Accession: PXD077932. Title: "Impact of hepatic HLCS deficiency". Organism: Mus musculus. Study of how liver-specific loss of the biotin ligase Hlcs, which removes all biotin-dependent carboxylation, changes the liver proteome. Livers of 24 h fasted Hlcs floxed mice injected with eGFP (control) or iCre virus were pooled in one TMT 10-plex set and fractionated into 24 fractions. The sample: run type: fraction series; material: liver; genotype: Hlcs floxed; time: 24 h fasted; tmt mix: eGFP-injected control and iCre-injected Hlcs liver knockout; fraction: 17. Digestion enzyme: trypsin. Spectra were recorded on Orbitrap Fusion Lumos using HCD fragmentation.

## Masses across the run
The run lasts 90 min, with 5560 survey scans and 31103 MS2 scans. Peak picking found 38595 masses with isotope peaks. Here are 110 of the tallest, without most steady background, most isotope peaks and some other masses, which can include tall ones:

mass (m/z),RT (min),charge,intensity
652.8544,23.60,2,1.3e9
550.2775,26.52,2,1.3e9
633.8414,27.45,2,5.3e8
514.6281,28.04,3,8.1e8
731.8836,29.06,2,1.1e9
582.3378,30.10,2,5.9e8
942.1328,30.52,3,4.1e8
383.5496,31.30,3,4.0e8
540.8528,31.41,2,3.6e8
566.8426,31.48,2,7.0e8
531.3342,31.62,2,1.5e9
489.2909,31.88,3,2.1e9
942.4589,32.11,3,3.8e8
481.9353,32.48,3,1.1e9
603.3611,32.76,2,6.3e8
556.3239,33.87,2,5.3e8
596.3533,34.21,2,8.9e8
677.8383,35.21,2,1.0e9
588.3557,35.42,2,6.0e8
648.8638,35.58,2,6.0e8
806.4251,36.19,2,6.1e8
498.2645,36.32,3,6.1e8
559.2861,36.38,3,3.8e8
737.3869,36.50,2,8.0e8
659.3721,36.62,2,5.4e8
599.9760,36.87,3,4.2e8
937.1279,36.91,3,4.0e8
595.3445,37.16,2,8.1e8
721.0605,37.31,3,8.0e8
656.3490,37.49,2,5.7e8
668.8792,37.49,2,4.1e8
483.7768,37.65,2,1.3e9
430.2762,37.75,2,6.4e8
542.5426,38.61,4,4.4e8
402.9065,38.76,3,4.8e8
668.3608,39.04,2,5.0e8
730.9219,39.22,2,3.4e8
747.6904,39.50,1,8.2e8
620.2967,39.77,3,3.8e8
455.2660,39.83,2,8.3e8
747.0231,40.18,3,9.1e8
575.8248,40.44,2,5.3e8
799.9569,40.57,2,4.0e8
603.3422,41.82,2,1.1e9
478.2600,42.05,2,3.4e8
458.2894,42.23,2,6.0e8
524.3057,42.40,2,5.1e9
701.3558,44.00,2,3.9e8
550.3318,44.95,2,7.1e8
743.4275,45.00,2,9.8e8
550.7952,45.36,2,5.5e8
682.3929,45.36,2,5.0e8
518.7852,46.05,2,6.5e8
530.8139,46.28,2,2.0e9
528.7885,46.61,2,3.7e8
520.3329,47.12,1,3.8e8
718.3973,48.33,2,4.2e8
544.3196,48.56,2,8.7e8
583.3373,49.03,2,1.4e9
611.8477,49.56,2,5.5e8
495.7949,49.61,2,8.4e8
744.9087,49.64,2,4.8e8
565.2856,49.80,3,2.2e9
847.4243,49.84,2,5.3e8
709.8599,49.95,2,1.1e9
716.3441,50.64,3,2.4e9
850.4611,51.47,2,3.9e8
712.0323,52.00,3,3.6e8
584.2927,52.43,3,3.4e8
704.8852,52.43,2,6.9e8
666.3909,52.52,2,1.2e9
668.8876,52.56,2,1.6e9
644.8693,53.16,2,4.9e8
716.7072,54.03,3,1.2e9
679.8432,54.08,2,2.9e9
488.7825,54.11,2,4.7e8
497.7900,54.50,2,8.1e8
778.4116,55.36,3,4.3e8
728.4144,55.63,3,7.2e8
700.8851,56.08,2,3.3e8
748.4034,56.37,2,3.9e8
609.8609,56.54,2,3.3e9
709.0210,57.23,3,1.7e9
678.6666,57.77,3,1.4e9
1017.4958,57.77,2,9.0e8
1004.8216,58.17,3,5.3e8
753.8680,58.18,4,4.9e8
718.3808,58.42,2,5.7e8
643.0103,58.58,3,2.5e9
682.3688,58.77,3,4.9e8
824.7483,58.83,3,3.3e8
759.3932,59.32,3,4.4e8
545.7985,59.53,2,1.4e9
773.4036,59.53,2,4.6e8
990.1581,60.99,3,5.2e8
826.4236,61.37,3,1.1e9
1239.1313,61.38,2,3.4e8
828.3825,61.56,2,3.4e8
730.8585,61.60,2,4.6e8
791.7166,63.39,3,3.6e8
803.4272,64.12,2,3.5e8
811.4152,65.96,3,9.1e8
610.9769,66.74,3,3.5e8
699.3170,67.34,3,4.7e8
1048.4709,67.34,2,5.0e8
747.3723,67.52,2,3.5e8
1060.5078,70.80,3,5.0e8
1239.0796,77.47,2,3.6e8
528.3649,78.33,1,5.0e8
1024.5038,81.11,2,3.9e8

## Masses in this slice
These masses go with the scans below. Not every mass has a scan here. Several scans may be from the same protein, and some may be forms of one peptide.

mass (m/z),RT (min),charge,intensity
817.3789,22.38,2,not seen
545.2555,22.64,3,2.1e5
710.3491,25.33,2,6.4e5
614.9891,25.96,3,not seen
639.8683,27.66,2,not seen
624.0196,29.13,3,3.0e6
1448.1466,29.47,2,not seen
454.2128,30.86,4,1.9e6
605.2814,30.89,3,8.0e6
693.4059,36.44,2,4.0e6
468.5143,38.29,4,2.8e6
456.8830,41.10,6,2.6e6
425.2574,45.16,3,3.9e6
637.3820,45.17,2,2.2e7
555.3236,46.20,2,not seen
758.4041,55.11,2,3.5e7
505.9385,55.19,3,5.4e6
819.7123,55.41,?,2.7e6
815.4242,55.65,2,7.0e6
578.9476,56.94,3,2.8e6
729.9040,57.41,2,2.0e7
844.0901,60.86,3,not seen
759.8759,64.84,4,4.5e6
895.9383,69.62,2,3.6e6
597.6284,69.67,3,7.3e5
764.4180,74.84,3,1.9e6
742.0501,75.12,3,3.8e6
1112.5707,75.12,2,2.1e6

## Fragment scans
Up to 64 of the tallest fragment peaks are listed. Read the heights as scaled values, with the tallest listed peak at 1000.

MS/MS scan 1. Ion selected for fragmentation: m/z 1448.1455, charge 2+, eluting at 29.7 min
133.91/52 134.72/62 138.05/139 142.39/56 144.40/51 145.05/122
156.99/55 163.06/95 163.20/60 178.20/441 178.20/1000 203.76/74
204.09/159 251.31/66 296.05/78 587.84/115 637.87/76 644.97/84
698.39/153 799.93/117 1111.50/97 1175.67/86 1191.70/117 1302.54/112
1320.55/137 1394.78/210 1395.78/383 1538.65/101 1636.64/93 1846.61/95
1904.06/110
Best hit: not identified

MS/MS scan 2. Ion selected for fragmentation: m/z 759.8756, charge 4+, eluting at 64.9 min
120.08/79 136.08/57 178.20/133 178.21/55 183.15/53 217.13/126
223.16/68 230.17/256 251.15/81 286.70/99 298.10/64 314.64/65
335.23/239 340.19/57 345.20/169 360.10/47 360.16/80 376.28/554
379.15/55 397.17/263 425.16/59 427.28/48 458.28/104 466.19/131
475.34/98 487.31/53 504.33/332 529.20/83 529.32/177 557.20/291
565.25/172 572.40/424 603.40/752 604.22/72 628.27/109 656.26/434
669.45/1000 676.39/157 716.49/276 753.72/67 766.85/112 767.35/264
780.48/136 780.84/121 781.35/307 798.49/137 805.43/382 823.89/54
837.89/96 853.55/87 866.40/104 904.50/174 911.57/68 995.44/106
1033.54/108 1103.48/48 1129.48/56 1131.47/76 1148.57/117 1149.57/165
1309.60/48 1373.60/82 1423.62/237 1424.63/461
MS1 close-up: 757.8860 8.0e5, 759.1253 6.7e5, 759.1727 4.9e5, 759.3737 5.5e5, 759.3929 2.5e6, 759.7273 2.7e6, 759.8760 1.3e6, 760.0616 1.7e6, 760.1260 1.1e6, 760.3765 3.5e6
Best hit: C(cam)VHC(cam)VPLEPFDEDYLNHLEPPVK(tmt)
Confidence: firm, 99%
Assignments:
y_1	376.28
y_2	475.34
y_3	572.40
y_3++	286.70
y_4	669.45
y_4++	335.23
y_5	798.49
y_6	911.57
b_3	397.17
b_4	557.20
b_5	656.26
b_7	866.40
b_8	995.44
y_5-H2O	780.48
b_3-H2O	379.15
a_4	529.20
a_5	628.27
internal-PLE	340.19
internal-DED	360.10
internal-PFD	360.16
internal-PFDED	604.22
immonium F	120.08
immonium Y	136.08
intact tag	230.17

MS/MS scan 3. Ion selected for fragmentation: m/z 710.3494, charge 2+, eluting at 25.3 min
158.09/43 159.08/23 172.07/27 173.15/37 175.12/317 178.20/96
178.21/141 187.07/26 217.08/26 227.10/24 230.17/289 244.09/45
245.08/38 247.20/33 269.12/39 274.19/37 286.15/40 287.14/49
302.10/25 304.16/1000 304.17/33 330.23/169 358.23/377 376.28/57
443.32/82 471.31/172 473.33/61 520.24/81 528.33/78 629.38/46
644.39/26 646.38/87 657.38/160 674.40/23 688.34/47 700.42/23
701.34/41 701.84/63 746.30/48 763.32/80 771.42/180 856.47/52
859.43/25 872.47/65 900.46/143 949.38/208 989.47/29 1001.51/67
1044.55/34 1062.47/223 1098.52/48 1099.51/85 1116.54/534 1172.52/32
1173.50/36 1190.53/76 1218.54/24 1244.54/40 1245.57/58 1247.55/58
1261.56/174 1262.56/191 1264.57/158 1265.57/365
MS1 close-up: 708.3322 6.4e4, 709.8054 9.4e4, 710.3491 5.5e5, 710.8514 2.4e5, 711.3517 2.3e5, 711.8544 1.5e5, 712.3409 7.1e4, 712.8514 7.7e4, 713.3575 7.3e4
Best hit: (tmt)-QIGENETDER
Confidence: firm, 99%
Assignments:
y_1	175.12
y_2	304.16
y_4	520.24
y_6	763.32
y_8	949.38
y_9	1062.47
b_1	358.23
b_2	471.31
b_3	528.33
b_4	657.38
b_5	771.42
b_6	900.46
b_7	1001.51
b_8	1116.54
b_9	1245.57
y_1-NH3	158.09
y_2-H2O	286.15
y_2-NH3	287.14
y_6-NH3	746.30
b_8-H2O	1098.52
b_8-NH3	1099.51
a_1	330.23
a_2	443.32
a_4	629.38
a_6	872.47
prec-H2O++	701.34
prec-NH3++	701.84
internal-GE-CO	159.08
internal-GE	187.07
internal-TD	217.08
internal-EN	244.09
internal-DE	245.08
intact tag	230.17

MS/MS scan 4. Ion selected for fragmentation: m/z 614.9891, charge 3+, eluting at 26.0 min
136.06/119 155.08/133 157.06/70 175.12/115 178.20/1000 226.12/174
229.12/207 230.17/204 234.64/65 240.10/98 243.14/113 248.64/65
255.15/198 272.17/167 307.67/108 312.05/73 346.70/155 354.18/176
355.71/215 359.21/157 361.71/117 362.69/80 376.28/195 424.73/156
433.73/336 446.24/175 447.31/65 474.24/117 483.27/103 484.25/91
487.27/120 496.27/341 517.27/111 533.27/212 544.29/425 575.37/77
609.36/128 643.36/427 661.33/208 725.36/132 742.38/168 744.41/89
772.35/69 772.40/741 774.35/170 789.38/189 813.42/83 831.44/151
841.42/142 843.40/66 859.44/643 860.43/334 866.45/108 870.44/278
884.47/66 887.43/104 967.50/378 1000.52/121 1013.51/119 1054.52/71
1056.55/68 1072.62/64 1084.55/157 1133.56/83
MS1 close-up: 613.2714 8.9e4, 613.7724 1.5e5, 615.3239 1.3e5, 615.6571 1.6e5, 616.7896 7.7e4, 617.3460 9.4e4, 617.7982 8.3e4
Best hit: (tmt)-EHITSSVAQQSSSPR
Confidence: firm, 99%
Assignments:
y_1	175.12
y_2	272.17
y_4	446.24
y_5	533.27
y_6	661.33
y_7	789.38
y_8	860.43
y_11	1133.56
b_1	359.21
b_2	496.27
b_2++	248.64
b_3	609.36
b_4++	355.71
b_6	884.47
y_2-NH3	255.15
y_7-NH3	772.35
y_8-NH3	843.40
b_4-H2O++	346.70
b_6-H2O	866.45
b_6-H2O++	433.73
b_7-H2O++	483.27
intact tag	230.17

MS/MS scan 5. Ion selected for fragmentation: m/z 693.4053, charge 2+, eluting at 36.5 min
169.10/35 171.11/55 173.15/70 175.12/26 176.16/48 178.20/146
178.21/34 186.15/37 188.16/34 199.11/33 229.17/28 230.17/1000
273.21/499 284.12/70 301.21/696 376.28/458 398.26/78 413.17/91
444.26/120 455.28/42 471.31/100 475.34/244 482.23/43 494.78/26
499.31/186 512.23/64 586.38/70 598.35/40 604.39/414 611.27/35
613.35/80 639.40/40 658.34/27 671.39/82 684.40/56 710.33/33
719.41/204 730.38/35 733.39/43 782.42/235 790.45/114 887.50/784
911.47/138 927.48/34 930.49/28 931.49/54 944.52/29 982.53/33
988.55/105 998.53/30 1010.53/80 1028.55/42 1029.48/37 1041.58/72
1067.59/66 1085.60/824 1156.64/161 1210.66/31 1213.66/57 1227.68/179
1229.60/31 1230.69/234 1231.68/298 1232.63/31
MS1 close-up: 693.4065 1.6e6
Best hit: (tmt)-APTPADEVK(tmt)
Confidence: firm, 99%
Assignments:
y_1	376.28
y_2	475.34
y_3	604.39
y_4	719.41
y_5	790.45
y_6	887.50
y_6++	444.26
y_7	988.55
y_7++	494.78
y_8	1085.60
b_1	301.21
b_2	398.26
b_3	499.31
b_6	782.42
b_7	911.47
b_8	1010.53
y_3-H2O	586.38
y_8-H2O	1067.59
a_1	273.21
a_3	471.31
a_8	982.53
prec-H2O++	684.40
internal-PA	169.10
internal-PT-CO	171.11
internal-PT	199.11
internal-PAD	284.12
internal-PADE	413.17
internal-PTPAD	482.23
internal-PADEV	512.23
internal-PTPADE	611.27
intact tag	230.17

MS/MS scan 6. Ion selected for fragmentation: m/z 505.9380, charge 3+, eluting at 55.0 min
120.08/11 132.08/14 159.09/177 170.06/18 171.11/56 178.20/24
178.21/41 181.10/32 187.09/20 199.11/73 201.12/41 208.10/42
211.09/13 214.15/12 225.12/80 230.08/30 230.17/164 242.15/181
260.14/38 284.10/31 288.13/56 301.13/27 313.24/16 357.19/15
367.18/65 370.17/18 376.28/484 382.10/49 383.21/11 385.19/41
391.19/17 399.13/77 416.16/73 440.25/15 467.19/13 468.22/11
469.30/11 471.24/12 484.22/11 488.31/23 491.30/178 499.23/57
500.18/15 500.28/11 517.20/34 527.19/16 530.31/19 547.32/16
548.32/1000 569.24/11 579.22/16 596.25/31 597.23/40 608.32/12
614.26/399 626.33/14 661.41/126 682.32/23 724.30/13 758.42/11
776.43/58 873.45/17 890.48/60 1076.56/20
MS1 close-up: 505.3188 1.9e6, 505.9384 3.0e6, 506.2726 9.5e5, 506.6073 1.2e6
Best hit: LQPTWNDLGDK(tmt)
Confidence: firm, 99%
Assignments:
y_1	376.28
y_2	491.30
y_3	548.32
y_4	661.41
y_5	776.43
y_6	890.48
y_7	1076.56
b_2	242.15
b_4	440.25
b_5	626.33
y_3-H2O	530.31
y_5-H2O	758.42
y_6-NH3	873.45
b_2-NH3	225.12
b_5-H2O	608.32
a_2	214.15
internal-LG	171.11
internal-PT-H2O	181.10
internal-PT	199.11
internal-ND	230.08
internal-TW-CO	260.14
internal-TW	288.13
internal-WN	301.13
internal-PTW-H2O	367.18
internal-PTW	385.19
internal-WND	416.16
internal-PTWN	499.23
internal-TWND	517.20
internal-PTWND	614.26
immonium W	159.09
intact tag	230.17

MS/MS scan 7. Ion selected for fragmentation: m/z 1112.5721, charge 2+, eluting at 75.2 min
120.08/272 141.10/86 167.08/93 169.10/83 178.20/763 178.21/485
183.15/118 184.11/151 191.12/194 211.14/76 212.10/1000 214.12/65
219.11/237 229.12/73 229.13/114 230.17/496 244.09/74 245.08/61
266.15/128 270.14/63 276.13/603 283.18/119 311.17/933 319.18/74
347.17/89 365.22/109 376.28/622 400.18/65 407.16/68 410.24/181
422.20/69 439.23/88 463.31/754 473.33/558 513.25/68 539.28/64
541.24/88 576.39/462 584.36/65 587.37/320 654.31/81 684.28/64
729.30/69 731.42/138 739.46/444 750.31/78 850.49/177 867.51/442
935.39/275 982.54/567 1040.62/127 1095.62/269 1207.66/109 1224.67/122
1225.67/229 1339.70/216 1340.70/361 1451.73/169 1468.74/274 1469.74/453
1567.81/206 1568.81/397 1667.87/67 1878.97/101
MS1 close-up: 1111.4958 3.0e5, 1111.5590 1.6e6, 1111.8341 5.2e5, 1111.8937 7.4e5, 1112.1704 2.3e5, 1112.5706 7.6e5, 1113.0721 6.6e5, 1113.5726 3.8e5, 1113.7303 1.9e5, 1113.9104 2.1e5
Best hit: AFGAPNVVEDEIDQYLSK(tmt)
Confidence: firm, 99%
Assignments:
y_1	376.28
y_2	463.31
y_3	576.39
y_4	739.46
y_5	867.51
y_6	982.54
y_7	1095.62
y_8	1224.67
y_9	1339.70
y_10	1468.74
y_11	1567.81
b_2	219.11
b_3	276.13
b_4	347.17
y_5-NH3	850.49
b_6-NH3	541.24
a_2	191.12
a_4	319.18
internal-AP-CO	141.10
internal-AP	169.10
internal-PN-CO	184.11
internal-PN	212.10
internal-NV	214.12
internal-VE	229.12
internal-DQ	244.09
internal-ED	245.08
internal-PNV	311.17
internal-DQY	407.16
internal-PNVV	410.24
internal-PNVVE	539.28
internal-PNVVED	654.31
immonium F	120.08
intact tag	230.17
y_10 M+1	1469.74

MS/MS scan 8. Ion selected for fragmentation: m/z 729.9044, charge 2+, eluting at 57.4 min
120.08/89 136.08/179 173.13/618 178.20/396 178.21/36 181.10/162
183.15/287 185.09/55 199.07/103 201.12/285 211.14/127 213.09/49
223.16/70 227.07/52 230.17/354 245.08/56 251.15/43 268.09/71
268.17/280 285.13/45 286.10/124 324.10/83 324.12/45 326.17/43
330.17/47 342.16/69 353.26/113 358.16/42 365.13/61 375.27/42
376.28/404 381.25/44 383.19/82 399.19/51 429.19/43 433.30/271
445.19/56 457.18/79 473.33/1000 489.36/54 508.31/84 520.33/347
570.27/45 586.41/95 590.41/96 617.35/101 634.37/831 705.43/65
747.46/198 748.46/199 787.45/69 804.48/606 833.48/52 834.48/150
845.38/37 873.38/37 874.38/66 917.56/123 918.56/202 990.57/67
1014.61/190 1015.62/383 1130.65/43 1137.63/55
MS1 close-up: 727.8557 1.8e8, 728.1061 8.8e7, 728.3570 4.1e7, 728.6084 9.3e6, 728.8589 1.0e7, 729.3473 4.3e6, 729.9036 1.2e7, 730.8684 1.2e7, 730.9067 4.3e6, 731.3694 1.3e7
Best hit: SLEDPLGINSGK(tmt)
Confidence: firm, 99%
Assignments:
y_1	376.28
y_2	433.30
y_3	520.33
y_4	634.37
y_5	747.46
y_6	804.48
y_7	917.56
y_8	1014.61
b_2	201.12
b_3	330.17
b_4	445.19
y_4-NH3	617.35
y_6-NH3	787.45
a_2	173.13
internal-PL-CO	183.15
internal-DP-CO	185.09
internal-PL	211.14
internal-DP	213.09
internal-ED-H2O	227.07
internal-ED	245.08
internal-PLG	268.17
internal-DPL	326.17
internal-LED	358.16
internal-PLGI	381.25
internal-DPLG	383.19
intact tag	230.17

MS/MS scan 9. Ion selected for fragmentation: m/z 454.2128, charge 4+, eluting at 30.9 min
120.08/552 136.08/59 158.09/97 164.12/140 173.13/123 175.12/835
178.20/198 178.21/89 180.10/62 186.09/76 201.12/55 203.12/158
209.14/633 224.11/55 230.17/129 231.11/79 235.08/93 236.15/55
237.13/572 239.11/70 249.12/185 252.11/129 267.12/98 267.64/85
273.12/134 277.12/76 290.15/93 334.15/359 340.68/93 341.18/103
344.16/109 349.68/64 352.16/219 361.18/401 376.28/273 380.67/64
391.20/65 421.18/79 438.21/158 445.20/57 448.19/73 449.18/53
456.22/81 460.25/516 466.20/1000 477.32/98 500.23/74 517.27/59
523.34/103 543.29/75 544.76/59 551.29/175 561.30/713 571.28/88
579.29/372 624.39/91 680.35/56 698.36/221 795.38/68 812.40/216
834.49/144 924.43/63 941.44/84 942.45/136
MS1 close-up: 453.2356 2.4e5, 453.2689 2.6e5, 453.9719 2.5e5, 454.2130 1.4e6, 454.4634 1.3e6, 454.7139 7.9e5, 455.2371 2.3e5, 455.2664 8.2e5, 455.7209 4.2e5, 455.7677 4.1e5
Best hit: HVDNIM(ox)FENHTVADR
Confidence: firm, 99%
Assignments:
y_1	175.12
y_2	290.15
y_3	361.18
y_4	460.25
y_5	561.30
y_6	698.36
y_6++	349.68
y_7	812.40
y_8	941.44
y_9++	544.76
b_2	237.13
b_3	352.16
b_4	466.20
b_5	579.29
y_1-NH3	158.09
y_2-NH3	273.12
y_3-NH3	344.16
y_5-H2O	543.29
y_6-H2O	680.35
y_6-H2O++	340.68
y_7-NH3	795.38
b_3-H2O	334.15
b_4-H2O	448.19
b_4-NH3	449.18
a_2	209.14
a_4	438.21
a_5	551.29
internal-TV-CO	173.13
internal-TV	201.12
internal-NH-CO	224.11
internal-HT	239.11
internal-FE-CO	249.12
internal-NH	252.11
internal-FE	277.12
immonium F	120.08

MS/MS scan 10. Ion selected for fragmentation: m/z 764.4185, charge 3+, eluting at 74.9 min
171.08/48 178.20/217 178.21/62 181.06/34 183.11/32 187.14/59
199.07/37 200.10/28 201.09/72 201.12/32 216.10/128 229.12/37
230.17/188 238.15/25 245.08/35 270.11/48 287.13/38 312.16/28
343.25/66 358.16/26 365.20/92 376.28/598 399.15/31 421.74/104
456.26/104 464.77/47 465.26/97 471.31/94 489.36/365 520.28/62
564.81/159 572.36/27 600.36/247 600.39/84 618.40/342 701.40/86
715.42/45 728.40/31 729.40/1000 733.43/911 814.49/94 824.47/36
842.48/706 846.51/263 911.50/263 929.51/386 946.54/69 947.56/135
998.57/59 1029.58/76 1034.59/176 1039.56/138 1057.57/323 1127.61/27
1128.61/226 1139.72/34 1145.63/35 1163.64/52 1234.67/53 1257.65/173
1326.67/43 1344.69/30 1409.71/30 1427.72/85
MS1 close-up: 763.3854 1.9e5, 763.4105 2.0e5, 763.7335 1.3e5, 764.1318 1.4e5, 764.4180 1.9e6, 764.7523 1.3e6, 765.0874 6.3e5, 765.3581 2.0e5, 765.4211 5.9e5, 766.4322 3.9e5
Best hit: (tmt)-LQEELSQAESTIDELK(tmt)
Confidence: firm, 99%
Assignments:
y_1	376.28
y_2	489.36
y_3	618.40
y_4	733.43
y_5	846.51
y_6	947.56
y_7	1034.59
y_8	1163.64
y_9	1234.67
b_1	343.25
b_2	471.31
b_3	600.36
b_4	729.40
b_5	842.48
b_6	929.51
b_7	1057.57
b_8	1128.61
b_9	1257.65
b_10	1344.69
y_3-H2O	600.39
y_4-H2O	715.42
y_8-H2O	1145.63
b_5-H2O	824.47
b_6-H2O	911.50
b_7-H2O	1039.56
b_10-H2O	1326.67
b_11-H2O	1427.72
a_3	572.36
a_4	701.40
a_5	814.49
a_7	1029.58
internal-LS-H2O	183.11
internal-QA	200.10
internal-AE	201.09
internal-LS	201.12
internal-SQ	216.10
internal-ID	229.12
internal-DE	245.08
internal-SQA	287.13
internal-IDE	358.16
intact tag	230.17

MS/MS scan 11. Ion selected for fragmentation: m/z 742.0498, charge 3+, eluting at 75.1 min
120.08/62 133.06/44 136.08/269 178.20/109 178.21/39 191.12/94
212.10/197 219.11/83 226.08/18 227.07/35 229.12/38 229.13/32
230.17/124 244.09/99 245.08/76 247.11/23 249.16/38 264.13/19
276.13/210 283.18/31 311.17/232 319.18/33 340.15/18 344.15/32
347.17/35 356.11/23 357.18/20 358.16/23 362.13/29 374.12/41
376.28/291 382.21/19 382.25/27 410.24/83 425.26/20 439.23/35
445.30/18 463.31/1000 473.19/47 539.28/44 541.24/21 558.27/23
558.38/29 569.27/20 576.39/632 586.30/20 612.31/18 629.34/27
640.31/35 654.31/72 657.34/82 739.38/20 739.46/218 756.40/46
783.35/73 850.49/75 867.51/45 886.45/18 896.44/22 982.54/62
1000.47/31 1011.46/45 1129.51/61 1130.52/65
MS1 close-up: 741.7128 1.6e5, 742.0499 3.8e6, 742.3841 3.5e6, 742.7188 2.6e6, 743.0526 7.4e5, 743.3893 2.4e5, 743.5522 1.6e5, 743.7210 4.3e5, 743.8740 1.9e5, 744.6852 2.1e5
Same neutral mass as scan 7, at another charge and at about the same time. Shared peaks include that scan's b_3, b_4, y_1, y_2, y_3, y_4, y_5 and y_6.
Best hit: AFGAPNVVEDEIDQYLSK(tmt)
Confidence: firm, 99%
Assignments:
y_1	376.28
y_2	463.31
y_3	576.39
y_4	739.46
y_5	867.51
y_6	982.54
b_2	219.11
b_3	276.13
b_4	347.17
b_6	558.27
b_7	657.34
b_8	756.40
b_10	1000.47
b_11	1129.51
y_2-H2O	445.30
y_3-H2O	558.38
y_5-NH3	850.49
y_5-H2O++	425.26
b_6-NH3	541.24
b_7-NH3	640.31
b_8-NH3	739.38
a_2	191.12
a_4	319.18
a_7	629.34
internal-PN	212.10
internal-ED-H2O	227.07
internal-VE	229.12
internal-DQ	244.09
internal-ED	245.08
internal-PNV	311.17
internal-DEI-H2O	340.15
internal-VED	344.15
internal-EDE-H2O	356.11
internal-IDQ	357.18
internal-DEI	358.16
internal-EDE	374.12
internal-APNV	382.21
internal-PNVV	410.24
internal-VEDE	473.19
internal-PNVVE	539.28
internal-PNVVED	654.31
immonium F	120.08
immonium Y	136.08
intact tag	230.17
b_11 M+1	1130.52

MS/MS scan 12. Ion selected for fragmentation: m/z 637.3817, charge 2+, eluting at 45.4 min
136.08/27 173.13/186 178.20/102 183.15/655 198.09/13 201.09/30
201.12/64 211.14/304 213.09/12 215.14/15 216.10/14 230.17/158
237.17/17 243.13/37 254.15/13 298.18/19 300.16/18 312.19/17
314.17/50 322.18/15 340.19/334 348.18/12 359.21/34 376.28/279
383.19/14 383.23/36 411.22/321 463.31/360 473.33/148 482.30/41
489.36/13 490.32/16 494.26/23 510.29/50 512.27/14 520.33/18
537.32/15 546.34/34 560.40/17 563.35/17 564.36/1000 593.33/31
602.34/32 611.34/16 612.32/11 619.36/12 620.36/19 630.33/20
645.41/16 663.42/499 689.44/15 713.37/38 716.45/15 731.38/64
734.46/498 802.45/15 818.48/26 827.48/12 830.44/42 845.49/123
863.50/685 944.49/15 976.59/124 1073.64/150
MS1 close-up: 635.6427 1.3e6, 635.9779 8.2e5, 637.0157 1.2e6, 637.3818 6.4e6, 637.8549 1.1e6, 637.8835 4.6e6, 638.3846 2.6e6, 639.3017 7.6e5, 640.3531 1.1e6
Best hit: TVPIEAVTSK(tmt)
Confidence: firm, 99%
Assignments:
y_1	376.28
y_2	463.31
y_3	564.36
y_4	663.42
y_5	734.46
y_6	863.50
y_7	976.59
y_8	1073.64
y_8++	537.32
b_2	201.12
b_3	298.18
b_6	611.34
y_3-H2O	546.34
y_4-H2O	645.41
y_5-H2O	716.45
y_6-H2O	845.49
b_6-H2O	593.33
a_2	173.13
internal-PI-CO	183.15
internal-EA	201.09
internal-PI	211.14
internal-IE-CO	215.14
internal-IE	243.13
internal-EAV	300.16
internal-IEA	314.17
internal-PIE-H2O	322.18
internal-PIE	340.19
internal-PIEA	411.22
internal-PIEAV	510.29
intact tag	230.17

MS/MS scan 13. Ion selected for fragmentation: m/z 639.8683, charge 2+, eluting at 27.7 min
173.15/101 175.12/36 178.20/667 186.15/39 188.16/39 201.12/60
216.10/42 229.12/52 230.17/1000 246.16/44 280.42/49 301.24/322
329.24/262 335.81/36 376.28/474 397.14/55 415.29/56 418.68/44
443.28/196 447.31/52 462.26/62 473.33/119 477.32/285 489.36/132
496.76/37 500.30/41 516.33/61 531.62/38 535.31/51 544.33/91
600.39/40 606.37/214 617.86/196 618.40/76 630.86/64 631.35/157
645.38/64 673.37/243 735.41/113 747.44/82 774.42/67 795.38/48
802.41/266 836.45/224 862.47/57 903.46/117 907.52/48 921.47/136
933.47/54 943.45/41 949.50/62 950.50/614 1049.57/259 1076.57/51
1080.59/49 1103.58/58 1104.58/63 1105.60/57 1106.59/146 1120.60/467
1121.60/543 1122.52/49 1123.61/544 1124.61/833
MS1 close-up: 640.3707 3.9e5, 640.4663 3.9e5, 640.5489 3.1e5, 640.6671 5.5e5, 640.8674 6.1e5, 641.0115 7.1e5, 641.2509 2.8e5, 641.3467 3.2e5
Best hit: (tmt)-VNTEETK(tmt)
Confidence: firm, 99%
Assignments:
y_1	376.28
y_2	477.32
y_3	606.37
y_4	735.41
y_5	836.45
y_6	950.50
b_1	329.24
b_2	443.28
b_3	544.33
b_4	673.37
b_5	802.41
b_6	903.46
y_6-NH3	933.47
a_1	301.24
a_2	415.29
a_3	516.33
a_4	645.38
a_5	774.42
prec-H2O++	630.86
prec-NH3++	631.35
intact tag	230.17

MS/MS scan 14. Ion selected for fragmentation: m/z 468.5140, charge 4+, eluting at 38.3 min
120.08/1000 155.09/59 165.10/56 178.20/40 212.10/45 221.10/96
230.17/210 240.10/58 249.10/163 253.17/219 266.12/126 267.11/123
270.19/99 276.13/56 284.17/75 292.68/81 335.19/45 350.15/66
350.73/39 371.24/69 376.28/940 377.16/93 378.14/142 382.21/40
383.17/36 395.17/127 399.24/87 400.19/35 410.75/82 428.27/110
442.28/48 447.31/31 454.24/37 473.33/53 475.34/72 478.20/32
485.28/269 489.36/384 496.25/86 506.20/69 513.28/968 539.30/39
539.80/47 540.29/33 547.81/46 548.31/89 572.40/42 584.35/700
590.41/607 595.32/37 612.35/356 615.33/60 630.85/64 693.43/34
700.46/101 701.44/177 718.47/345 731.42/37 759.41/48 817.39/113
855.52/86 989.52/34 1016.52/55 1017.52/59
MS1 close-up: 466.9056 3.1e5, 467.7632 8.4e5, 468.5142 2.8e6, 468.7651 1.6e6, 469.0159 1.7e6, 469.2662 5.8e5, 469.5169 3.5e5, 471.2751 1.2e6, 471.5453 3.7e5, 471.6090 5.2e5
Best hit: LRENVFQEHQTLK(tmt)
Confidence: firm, 99%
Assignments:
y_1	376.28
y_2	489.36
y_3	590.41
y_4	718.47
y_5	855.52
y_5++	428.27
b_2	270.19
b_3	399.24
b_4	513.28
b_5	612.35
b_6	759.41
b_8	1016.52
y_3-H2O	572.40
y_4-H2O	700.46
y_4-NH3	701.44
y_4-H2O++	350.73
y_7-H2O++	547.81
b_2-NH3	253.17
b_3-NH3	382.21
b_4-NH3	496.25
b_5-NH3	595.32
a_3	371.24
a_4	485.28
a_5	584.35
a_6	731.42
internal-EH-H2O	249.10
internal-HQ	266.12
internal-EH	267.11
internal-FQ	276.13
internal-QEH-H2O	377.16
internal-QEH	395.17
internal-REN	400.19
immonium F	120.08
intact tag	230.17
b_8 M+1	1017.52

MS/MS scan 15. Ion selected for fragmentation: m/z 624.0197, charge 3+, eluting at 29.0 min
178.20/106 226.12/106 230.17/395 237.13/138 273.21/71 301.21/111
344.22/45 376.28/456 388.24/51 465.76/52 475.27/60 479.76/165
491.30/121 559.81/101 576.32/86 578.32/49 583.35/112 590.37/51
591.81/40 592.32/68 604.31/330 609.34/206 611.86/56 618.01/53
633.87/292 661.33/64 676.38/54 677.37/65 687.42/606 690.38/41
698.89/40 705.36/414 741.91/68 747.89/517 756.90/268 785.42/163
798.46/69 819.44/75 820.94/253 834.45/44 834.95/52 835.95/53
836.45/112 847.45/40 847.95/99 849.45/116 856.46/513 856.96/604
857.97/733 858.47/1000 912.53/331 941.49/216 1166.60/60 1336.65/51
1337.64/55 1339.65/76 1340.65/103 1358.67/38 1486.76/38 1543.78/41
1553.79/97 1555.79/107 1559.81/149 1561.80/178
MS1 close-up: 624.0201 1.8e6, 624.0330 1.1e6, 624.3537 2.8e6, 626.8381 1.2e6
Best hit: (tmt)-ASSETPRPQPVDK(tmt)
Confidence: firm, 99%
Assignments:
y_1	376.28
y_2	491.30
y_3	590.37
y_4	687.42
y_4++	344.22
y_6	912.53
y_8++	583.35
y_9++	633.87
y_11++	741.91
y_12++	785.42
b_1	301.21
b_2	388.24
b_3	475.27
b_4	604.31
b_5	705.36
b_7++	479.76
b_9++	592.32
b_11++	690.38
b_12++	747.89
y_5-NH3	798.46
b_7-NH3	941.49
b_9-NH3	1166.60
a_1	273.21
a_4	576.32
a_5	677.37
prec-H2O+++	618.01
internal-PQ	226.12
intact tag	230.17

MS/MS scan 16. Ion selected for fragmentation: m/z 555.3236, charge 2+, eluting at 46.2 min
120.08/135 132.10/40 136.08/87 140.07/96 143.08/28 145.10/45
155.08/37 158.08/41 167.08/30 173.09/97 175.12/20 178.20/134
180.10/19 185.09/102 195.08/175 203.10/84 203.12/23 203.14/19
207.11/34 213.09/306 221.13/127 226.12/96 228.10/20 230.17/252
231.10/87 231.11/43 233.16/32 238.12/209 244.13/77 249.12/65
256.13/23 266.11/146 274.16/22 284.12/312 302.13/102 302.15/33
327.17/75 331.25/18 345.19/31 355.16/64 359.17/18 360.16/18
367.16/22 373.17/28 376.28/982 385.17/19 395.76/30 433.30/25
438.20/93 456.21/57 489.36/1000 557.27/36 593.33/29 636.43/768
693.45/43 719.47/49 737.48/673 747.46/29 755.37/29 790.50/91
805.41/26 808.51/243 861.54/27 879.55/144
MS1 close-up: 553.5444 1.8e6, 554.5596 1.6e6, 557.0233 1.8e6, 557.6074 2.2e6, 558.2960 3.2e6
Best hit: ETAATFLK(tmt)
Confidence: firm, 99%
Assignments:
y_1	376.28
y_2	489.36
y_3	636.43
y_4	737.48
y_5	808.51
y_6	879.55
b_2	231.10
b_3	302.13
b_4	373.17
y_4-H2O	719.47
y_5-H2O	790.50
y_5-H2O++	395.76
y_6-H2O	861.54
b_2-H2O	213.09
b_3-H2O	284.12
b_4-H2O	355.16
b_5-H2O	456.21
a_2	203.10
internal-AA	143.08
internal-TA-CO	145.10
internal-TA-H2O	155.08
internal-TA	173.09
internal-TF-CO	221.13
internal-TAA-H2O	226.12
internal-TF-H2O	231.11
internal-TAA	244.13
internal-TF	249.12
immonium F	120.08
intact tag	230.17

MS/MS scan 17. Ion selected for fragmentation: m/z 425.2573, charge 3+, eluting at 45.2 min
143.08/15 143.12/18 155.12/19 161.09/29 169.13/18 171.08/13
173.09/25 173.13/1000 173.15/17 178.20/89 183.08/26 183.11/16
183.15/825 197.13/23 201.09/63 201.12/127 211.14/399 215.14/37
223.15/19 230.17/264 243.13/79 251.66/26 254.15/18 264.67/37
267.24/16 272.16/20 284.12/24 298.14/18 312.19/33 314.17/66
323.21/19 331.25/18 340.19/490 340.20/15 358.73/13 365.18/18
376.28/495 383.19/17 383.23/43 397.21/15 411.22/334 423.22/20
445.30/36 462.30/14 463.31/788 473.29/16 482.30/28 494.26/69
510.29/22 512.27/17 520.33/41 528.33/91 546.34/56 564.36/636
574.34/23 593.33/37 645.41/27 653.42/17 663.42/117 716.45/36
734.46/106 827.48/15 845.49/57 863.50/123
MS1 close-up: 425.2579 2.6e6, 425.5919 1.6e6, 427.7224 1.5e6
Same neutral mass as scan 12, in a different charge state and at about the same time. The peaks in common include that scan's b_2, y_1, y_2, y_3, y_4, y_5 and y_6.
Best hit: TVPIEAVTSK(tmt)
Confidence: firm, 99%
Assignments:
y_1	376.28
y_2	463.31
y_3	564.36
y_4	663.42
y_5	734.46
y_6	863.50
b_2	201.12
y_2-H2O	445.30
y_2-H2O++	223.15
y_3-H2O	546.34
y_4-H2O	645.41
y_4-H2O++	323.21
y_5-H2O	716.45
y_5-H2O++	358.73
y_6-H2O	845.49
b_2-H2O	183.11
b_6-H2O	593.33
a_2	173.13
internal-VP-CO	169.13
internal-EA-CO	173.09
internal-EA-H2O	183.08
internal-PI-CO	183.15
internal-VP	197.13
internal-EA	201.09
internal-PI	211.14
internal-IE-CO	215.14
internal-IE	243.13
internal-AVT-H2O	254.15
internal-AVT	272.16
internal-IEA	314.17
internal-PIE	340.19
internal-PIEA	411.22
internal-PIEAV	510.29
intact tag	230.17

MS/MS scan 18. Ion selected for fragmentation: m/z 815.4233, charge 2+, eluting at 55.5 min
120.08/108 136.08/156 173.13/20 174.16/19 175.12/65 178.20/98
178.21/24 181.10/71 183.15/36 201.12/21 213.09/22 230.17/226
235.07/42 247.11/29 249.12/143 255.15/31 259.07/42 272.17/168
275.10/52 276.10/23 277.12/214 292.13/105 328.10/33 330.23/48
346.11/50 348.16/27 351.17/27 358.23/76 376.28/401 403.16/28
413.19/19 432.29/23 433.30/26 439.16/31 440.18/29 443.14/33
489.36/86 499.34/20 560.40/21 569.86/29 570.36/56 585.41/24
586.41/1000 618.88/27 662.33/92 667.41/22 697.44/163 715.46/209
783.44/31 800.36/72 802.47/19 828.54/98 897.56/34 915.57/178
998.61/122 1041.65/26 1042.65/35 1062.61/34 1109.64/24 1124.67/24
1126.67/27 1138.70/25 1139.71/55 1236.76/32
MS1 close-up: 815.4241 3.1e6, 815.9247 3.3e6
Best hit: FEYQM(ox)SLEPIK(tmt)
Confidence: firm, 99%
Assignments:
y_1	376.28
y_2	489.36
y_3	586.41
y_4	715.46
y_5	828.54
y_6	915.57
y_7	1062.61
b_2	277.12
b_3	440.18
y_4-H2O	697.44
y_6-H2O	897.56
y_7-CH4SO	998.61
y_8-CH4SO	1126.67
a_2	249.12
internal-SL-CO	173.13
internal-SL	201.12
internal-M(ox)S	235.07
internal-QM(ox)	276.10
internal-YQ	292.13
internal-M(ox)SL	348.16
internal-YQM(ox)	439.16
immonium F	120.08
immonium Y	136.08
intact tag	230.17

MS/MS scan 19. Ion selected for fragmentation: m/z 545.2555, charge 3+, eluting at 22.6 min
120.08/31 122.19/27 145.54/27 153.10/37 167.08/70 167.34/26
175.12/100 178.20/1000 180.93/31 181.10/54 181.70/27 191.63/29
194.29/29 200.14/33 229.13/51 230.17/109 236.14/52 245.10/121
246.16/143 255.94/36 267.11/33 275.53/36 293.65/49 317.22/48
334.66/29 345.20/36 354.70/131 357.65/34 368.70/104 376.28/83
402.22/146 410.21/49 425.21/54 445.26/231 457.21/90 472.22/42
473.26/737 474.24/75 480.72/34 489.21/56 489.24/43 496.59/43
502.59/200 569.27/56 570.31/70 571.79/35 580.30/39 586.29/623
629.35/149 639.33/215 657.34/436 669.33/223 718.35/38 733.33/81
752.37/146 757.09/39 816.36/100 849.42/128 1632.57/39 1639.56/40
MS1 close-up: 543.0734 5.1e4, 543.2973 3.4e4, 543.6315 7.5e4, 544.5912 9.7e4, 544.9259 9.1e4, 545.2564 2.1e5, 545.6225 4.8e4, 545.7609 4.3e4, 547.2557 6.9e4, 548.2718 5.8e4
Best hit: (tmt)-DGAPSPM(ox)M(ox)PNEAR
Confidence: firm, 99%
Assignments:
y_1	175.12
y_2	246.16
y_4	489.24
y_5	586.29
y_5++	293.65
y_6	733.33
y_8++	489.21
b_1	345.20
b_2	402.22
b_3	473.26
b_4	570.31
b_5	657.34
y_2-NH3	229.13
y_4-NH3	472.22
y_5-NH3	569.27
y_6-CH4SO	669.33
y_7-CH4SO	816.36
y_8-CH4SO++	457.21
b_5-H2O	639.33
a_3	445.26
a_5	629.35
internal-PM(ox)	245.10
intact tag	230.17

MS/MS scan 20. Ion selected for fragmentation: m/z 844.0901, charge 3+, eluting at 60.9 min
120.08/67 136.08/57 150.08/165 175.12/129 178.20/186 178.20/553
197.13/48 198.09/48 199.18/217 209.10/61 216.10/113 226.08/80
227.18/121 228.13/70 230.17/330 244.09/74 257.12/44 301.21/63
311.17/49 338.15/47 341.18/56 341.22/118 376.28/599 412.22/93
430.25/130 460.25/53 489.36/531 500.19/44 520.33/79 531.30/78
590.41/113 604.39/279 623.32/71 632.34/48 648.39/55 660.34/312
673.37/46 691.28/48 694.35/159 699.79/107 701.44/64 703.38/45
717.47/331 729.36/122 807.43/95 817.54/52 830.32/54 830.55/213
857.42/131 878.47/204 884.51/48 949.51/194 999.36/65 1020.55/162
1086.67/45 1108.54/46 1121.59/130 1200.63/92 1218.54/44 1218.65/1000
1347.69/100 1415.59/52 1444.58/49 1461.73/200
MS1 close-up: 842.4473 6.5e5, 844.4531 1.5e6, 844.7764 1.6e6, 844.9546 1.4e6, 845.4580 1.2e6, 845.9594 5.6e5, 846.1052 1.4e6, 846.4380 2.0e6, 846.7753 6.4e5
Best hit: AHEAC(cam)GPM(ox)EIDSALNTVQTLK(tmt)
Confidence: good, 85%
Assignments:
y_1	376.28
y_2	489.36
y_3	590.41
y_5	817.54
b_2	209.10
b_3	338.15
b_9	999.36
b_9++	500.19
y_4-NH3	701.44
intact tag	230.17

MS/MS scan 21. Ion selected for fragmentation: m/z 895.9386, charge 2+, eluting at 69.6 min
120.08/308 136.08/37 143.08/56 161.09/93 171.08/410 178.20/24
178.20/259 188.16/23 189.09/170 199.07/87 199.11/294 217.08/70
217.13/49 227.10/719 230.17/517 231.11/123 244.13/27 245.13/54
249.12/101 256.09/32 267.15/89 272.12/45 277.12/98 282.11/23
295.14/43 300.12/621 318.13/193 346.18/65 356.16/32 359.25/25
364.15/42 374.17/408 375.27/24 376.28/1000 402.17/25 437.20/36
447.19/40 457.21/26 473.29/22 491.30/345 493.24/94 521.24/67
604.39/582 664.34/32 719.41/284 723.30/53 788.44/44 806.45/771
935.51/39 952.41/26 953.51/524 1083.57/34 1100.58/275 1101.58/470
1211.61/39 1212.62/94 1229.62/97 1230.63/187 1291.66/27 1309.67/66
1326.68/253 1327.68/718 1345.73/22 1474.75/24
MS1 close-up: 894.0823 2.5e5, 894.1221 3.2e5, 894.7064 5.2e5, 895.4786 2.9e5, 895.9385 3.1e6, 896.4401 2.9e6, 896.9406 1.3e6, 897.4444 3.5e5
Best hit: TSEFPEFFSDLDK(tmt)
Confidence: firm, 99%
Assignments:
y_1	376.28
y_2	491.30
y_3	604.39
y_4	719.41
y_5	806.45
y_6	953.51
y_7	1100.58
y_8	1229.62
y_9	1326.68
b_2	189.09
b_3	318.13
y_1-NH3	359.25
y_2-H2O	473.29
y_5-H2O	788.44
y_6-H2O	935.51
y_8-H2O	1211.61
b_2-H2O	171.08
b_3-H2O	300.12
b_4-H2O	447.19
a_2	161.09
internal-SE-H2O	199.07
internal-PE-CO	199.11
internal-SE	217.08
internal-FP-CO	217.13
internal-PE	227.10
internal-FP	245.13
internal-EF-CO	249.12
internal-FF-CO	267.15
internal-EF	277.12
internal-FF	295.14
internal-EFP-H2O	356.16
internal-SEF	364.15
internal-EFP	374.17
internal-FPEF	521.24
internal-PEFFSD	723.30
immonium F	120.08
intact tag	230.17

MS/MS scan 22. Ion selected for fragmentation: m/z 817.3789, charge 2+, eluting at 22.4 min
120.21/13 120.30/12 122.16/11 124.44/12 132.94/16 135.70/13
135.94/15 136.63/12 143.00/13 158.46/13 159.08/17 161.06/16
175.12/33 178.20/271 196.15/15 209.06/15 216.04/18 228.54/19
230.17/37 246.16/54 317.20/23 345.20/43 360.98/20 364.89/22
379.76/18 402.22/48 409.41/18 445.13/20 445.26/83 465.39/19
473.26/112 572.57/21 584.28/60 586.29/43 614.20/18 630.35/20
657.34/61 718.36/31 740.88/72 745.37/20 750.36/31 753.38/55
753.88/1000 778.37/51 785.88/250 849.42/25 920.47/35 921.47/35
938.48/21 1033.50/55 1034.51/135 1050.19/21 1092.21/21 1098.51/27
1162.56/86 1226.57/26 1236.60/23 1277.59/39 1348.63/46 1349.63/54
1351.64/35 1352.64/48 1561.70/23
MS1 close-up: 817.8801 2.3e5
The same neutral mass as scan 19, in a different charge state and at about the same time. Recurring here: scan 19's b_1, b_2, b_3, b_5, y_1, y_2 and y_5.
Best hit: (tmt)-DGAPSPM(ox)M(ox)PNEAR
Confidence: good, 90%
Assignments:
y_1	175.12
y_2	246.16
y_5	586.29
b_1	345.20
b_2	402.22
b_3	473.26
b_5	657.34
a_1	317.20
a_3	445.26
intact tag	230.17

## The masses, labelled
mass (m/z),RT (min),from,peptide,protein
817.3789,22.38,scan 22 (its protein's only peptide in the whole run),(tmt)-DGAPSPM(ox)M(ox)PNEAR,Polr2b (rests on one peptide)
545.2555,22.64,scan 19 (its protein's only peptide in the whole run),(tmt)-DGAPSPM(ox)M(ox)PNEAR,Polr2b (rests on one peptide)
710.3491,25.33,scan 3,(tmt)-QIGENETDER,Tln2
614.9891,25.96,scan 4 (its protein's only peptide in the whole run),(tmt)-EHITSSVAQQSSSPR,Slc17a2 (rests on one peptide)
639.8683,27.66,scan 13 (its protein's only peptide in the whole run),(tmt)-VNTEETK(tmt),Zhx3 (rests on one peptide)
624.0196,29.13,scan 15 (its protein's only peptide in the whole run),(tmt)-ASSETPRPQPVDK(tmt),Rnf214 (rests on one peptide)
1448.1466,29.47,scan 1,no label,-
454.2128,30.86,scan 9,HVDNIM(ox)FENHTVADR,Nploc4
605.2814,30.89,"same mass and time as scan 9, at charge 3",HVDNIM(ox)FENHTVADR,Nploc4
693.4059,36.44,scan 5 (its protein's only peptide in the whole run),(tmt)-APTPADEVK(tmt),Raet1d (rests on one peptide)
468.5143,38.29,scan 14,LRENVFQEHQTLK(tmt),Cttn
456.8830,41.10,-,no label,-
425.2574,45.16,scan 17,TVPIEAVTSK(tmt),Cttn
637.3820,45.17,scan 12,TVPIEAVTSK(tmt),Cttn
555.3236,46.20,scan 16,ETAATFLK(tmt),Nploc4
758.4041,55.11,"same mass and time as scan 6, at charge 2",LQPTWNDLGDK(tmt),Txndc5
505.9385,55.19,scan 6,LQPTWNDLGDK(tmt),Txndc5
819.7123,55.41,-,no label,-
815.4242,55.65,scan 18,FEYQM(ox)SLEPIK(tmt),Itga1
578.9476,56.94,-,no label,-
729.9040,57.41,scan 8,SLEDPLGINSGK(tmt),Itga1
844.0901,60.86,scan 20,AHEAC(cam)GPM(ox)EIDSALNTVQTLK(tmt),Tln2
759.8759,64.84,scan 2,C(cam)VHC(cam)VPLEPFDEDYLNHLEPPVK(tmt),Nploc4
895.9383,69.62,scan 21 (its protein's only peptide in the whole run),TSEFPEFFSDLDK(tmt),Abca6 (rests on one peptide)
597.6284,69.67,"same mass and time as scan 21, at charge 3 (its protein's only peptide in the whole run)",TSEFPEFFSDLDK(tmt),Abca6 (rests on one peptide)
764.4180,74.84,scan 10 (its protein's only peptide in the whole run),(tmt)-LQEELSQAESTIDELK(tmt),Dctn1 (rests on one peptide)
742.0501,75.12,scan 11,AFGAPNVVEDEIDQYLSK(tmt),Nploc4
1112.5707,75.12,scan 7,AFGAPNVVEDEIDQYLSK(tmt),Nploc4

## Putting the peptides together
- Scans 2, 7, 9, 11 and 16: 4 peptides of Nuclear protein localization protein 4 homolog (Nploc4, P60670). These scans cover residues 24-31, 99-116, 138-160 and 222-236 of its 608 residues.
- Scans 3 and 20: 2 peptides of Talin-2 (Tln2, Q71LX4). These scans cover residues 658-667 and 1044-1064 of its 2375 residues.
- Scans 8 and 18: 2 peptides of Integrin alpha-1 (Itga1, Q3V3R4). These scans cover residues 535-545 and 1033-1044 of its 1179 residues.
- Scans 12, 14 and 17: 2 peptides of Src substrate cortactin (Cttn, Q60598). These scans cover residues 58-70 and 337-346 of its 546 residues.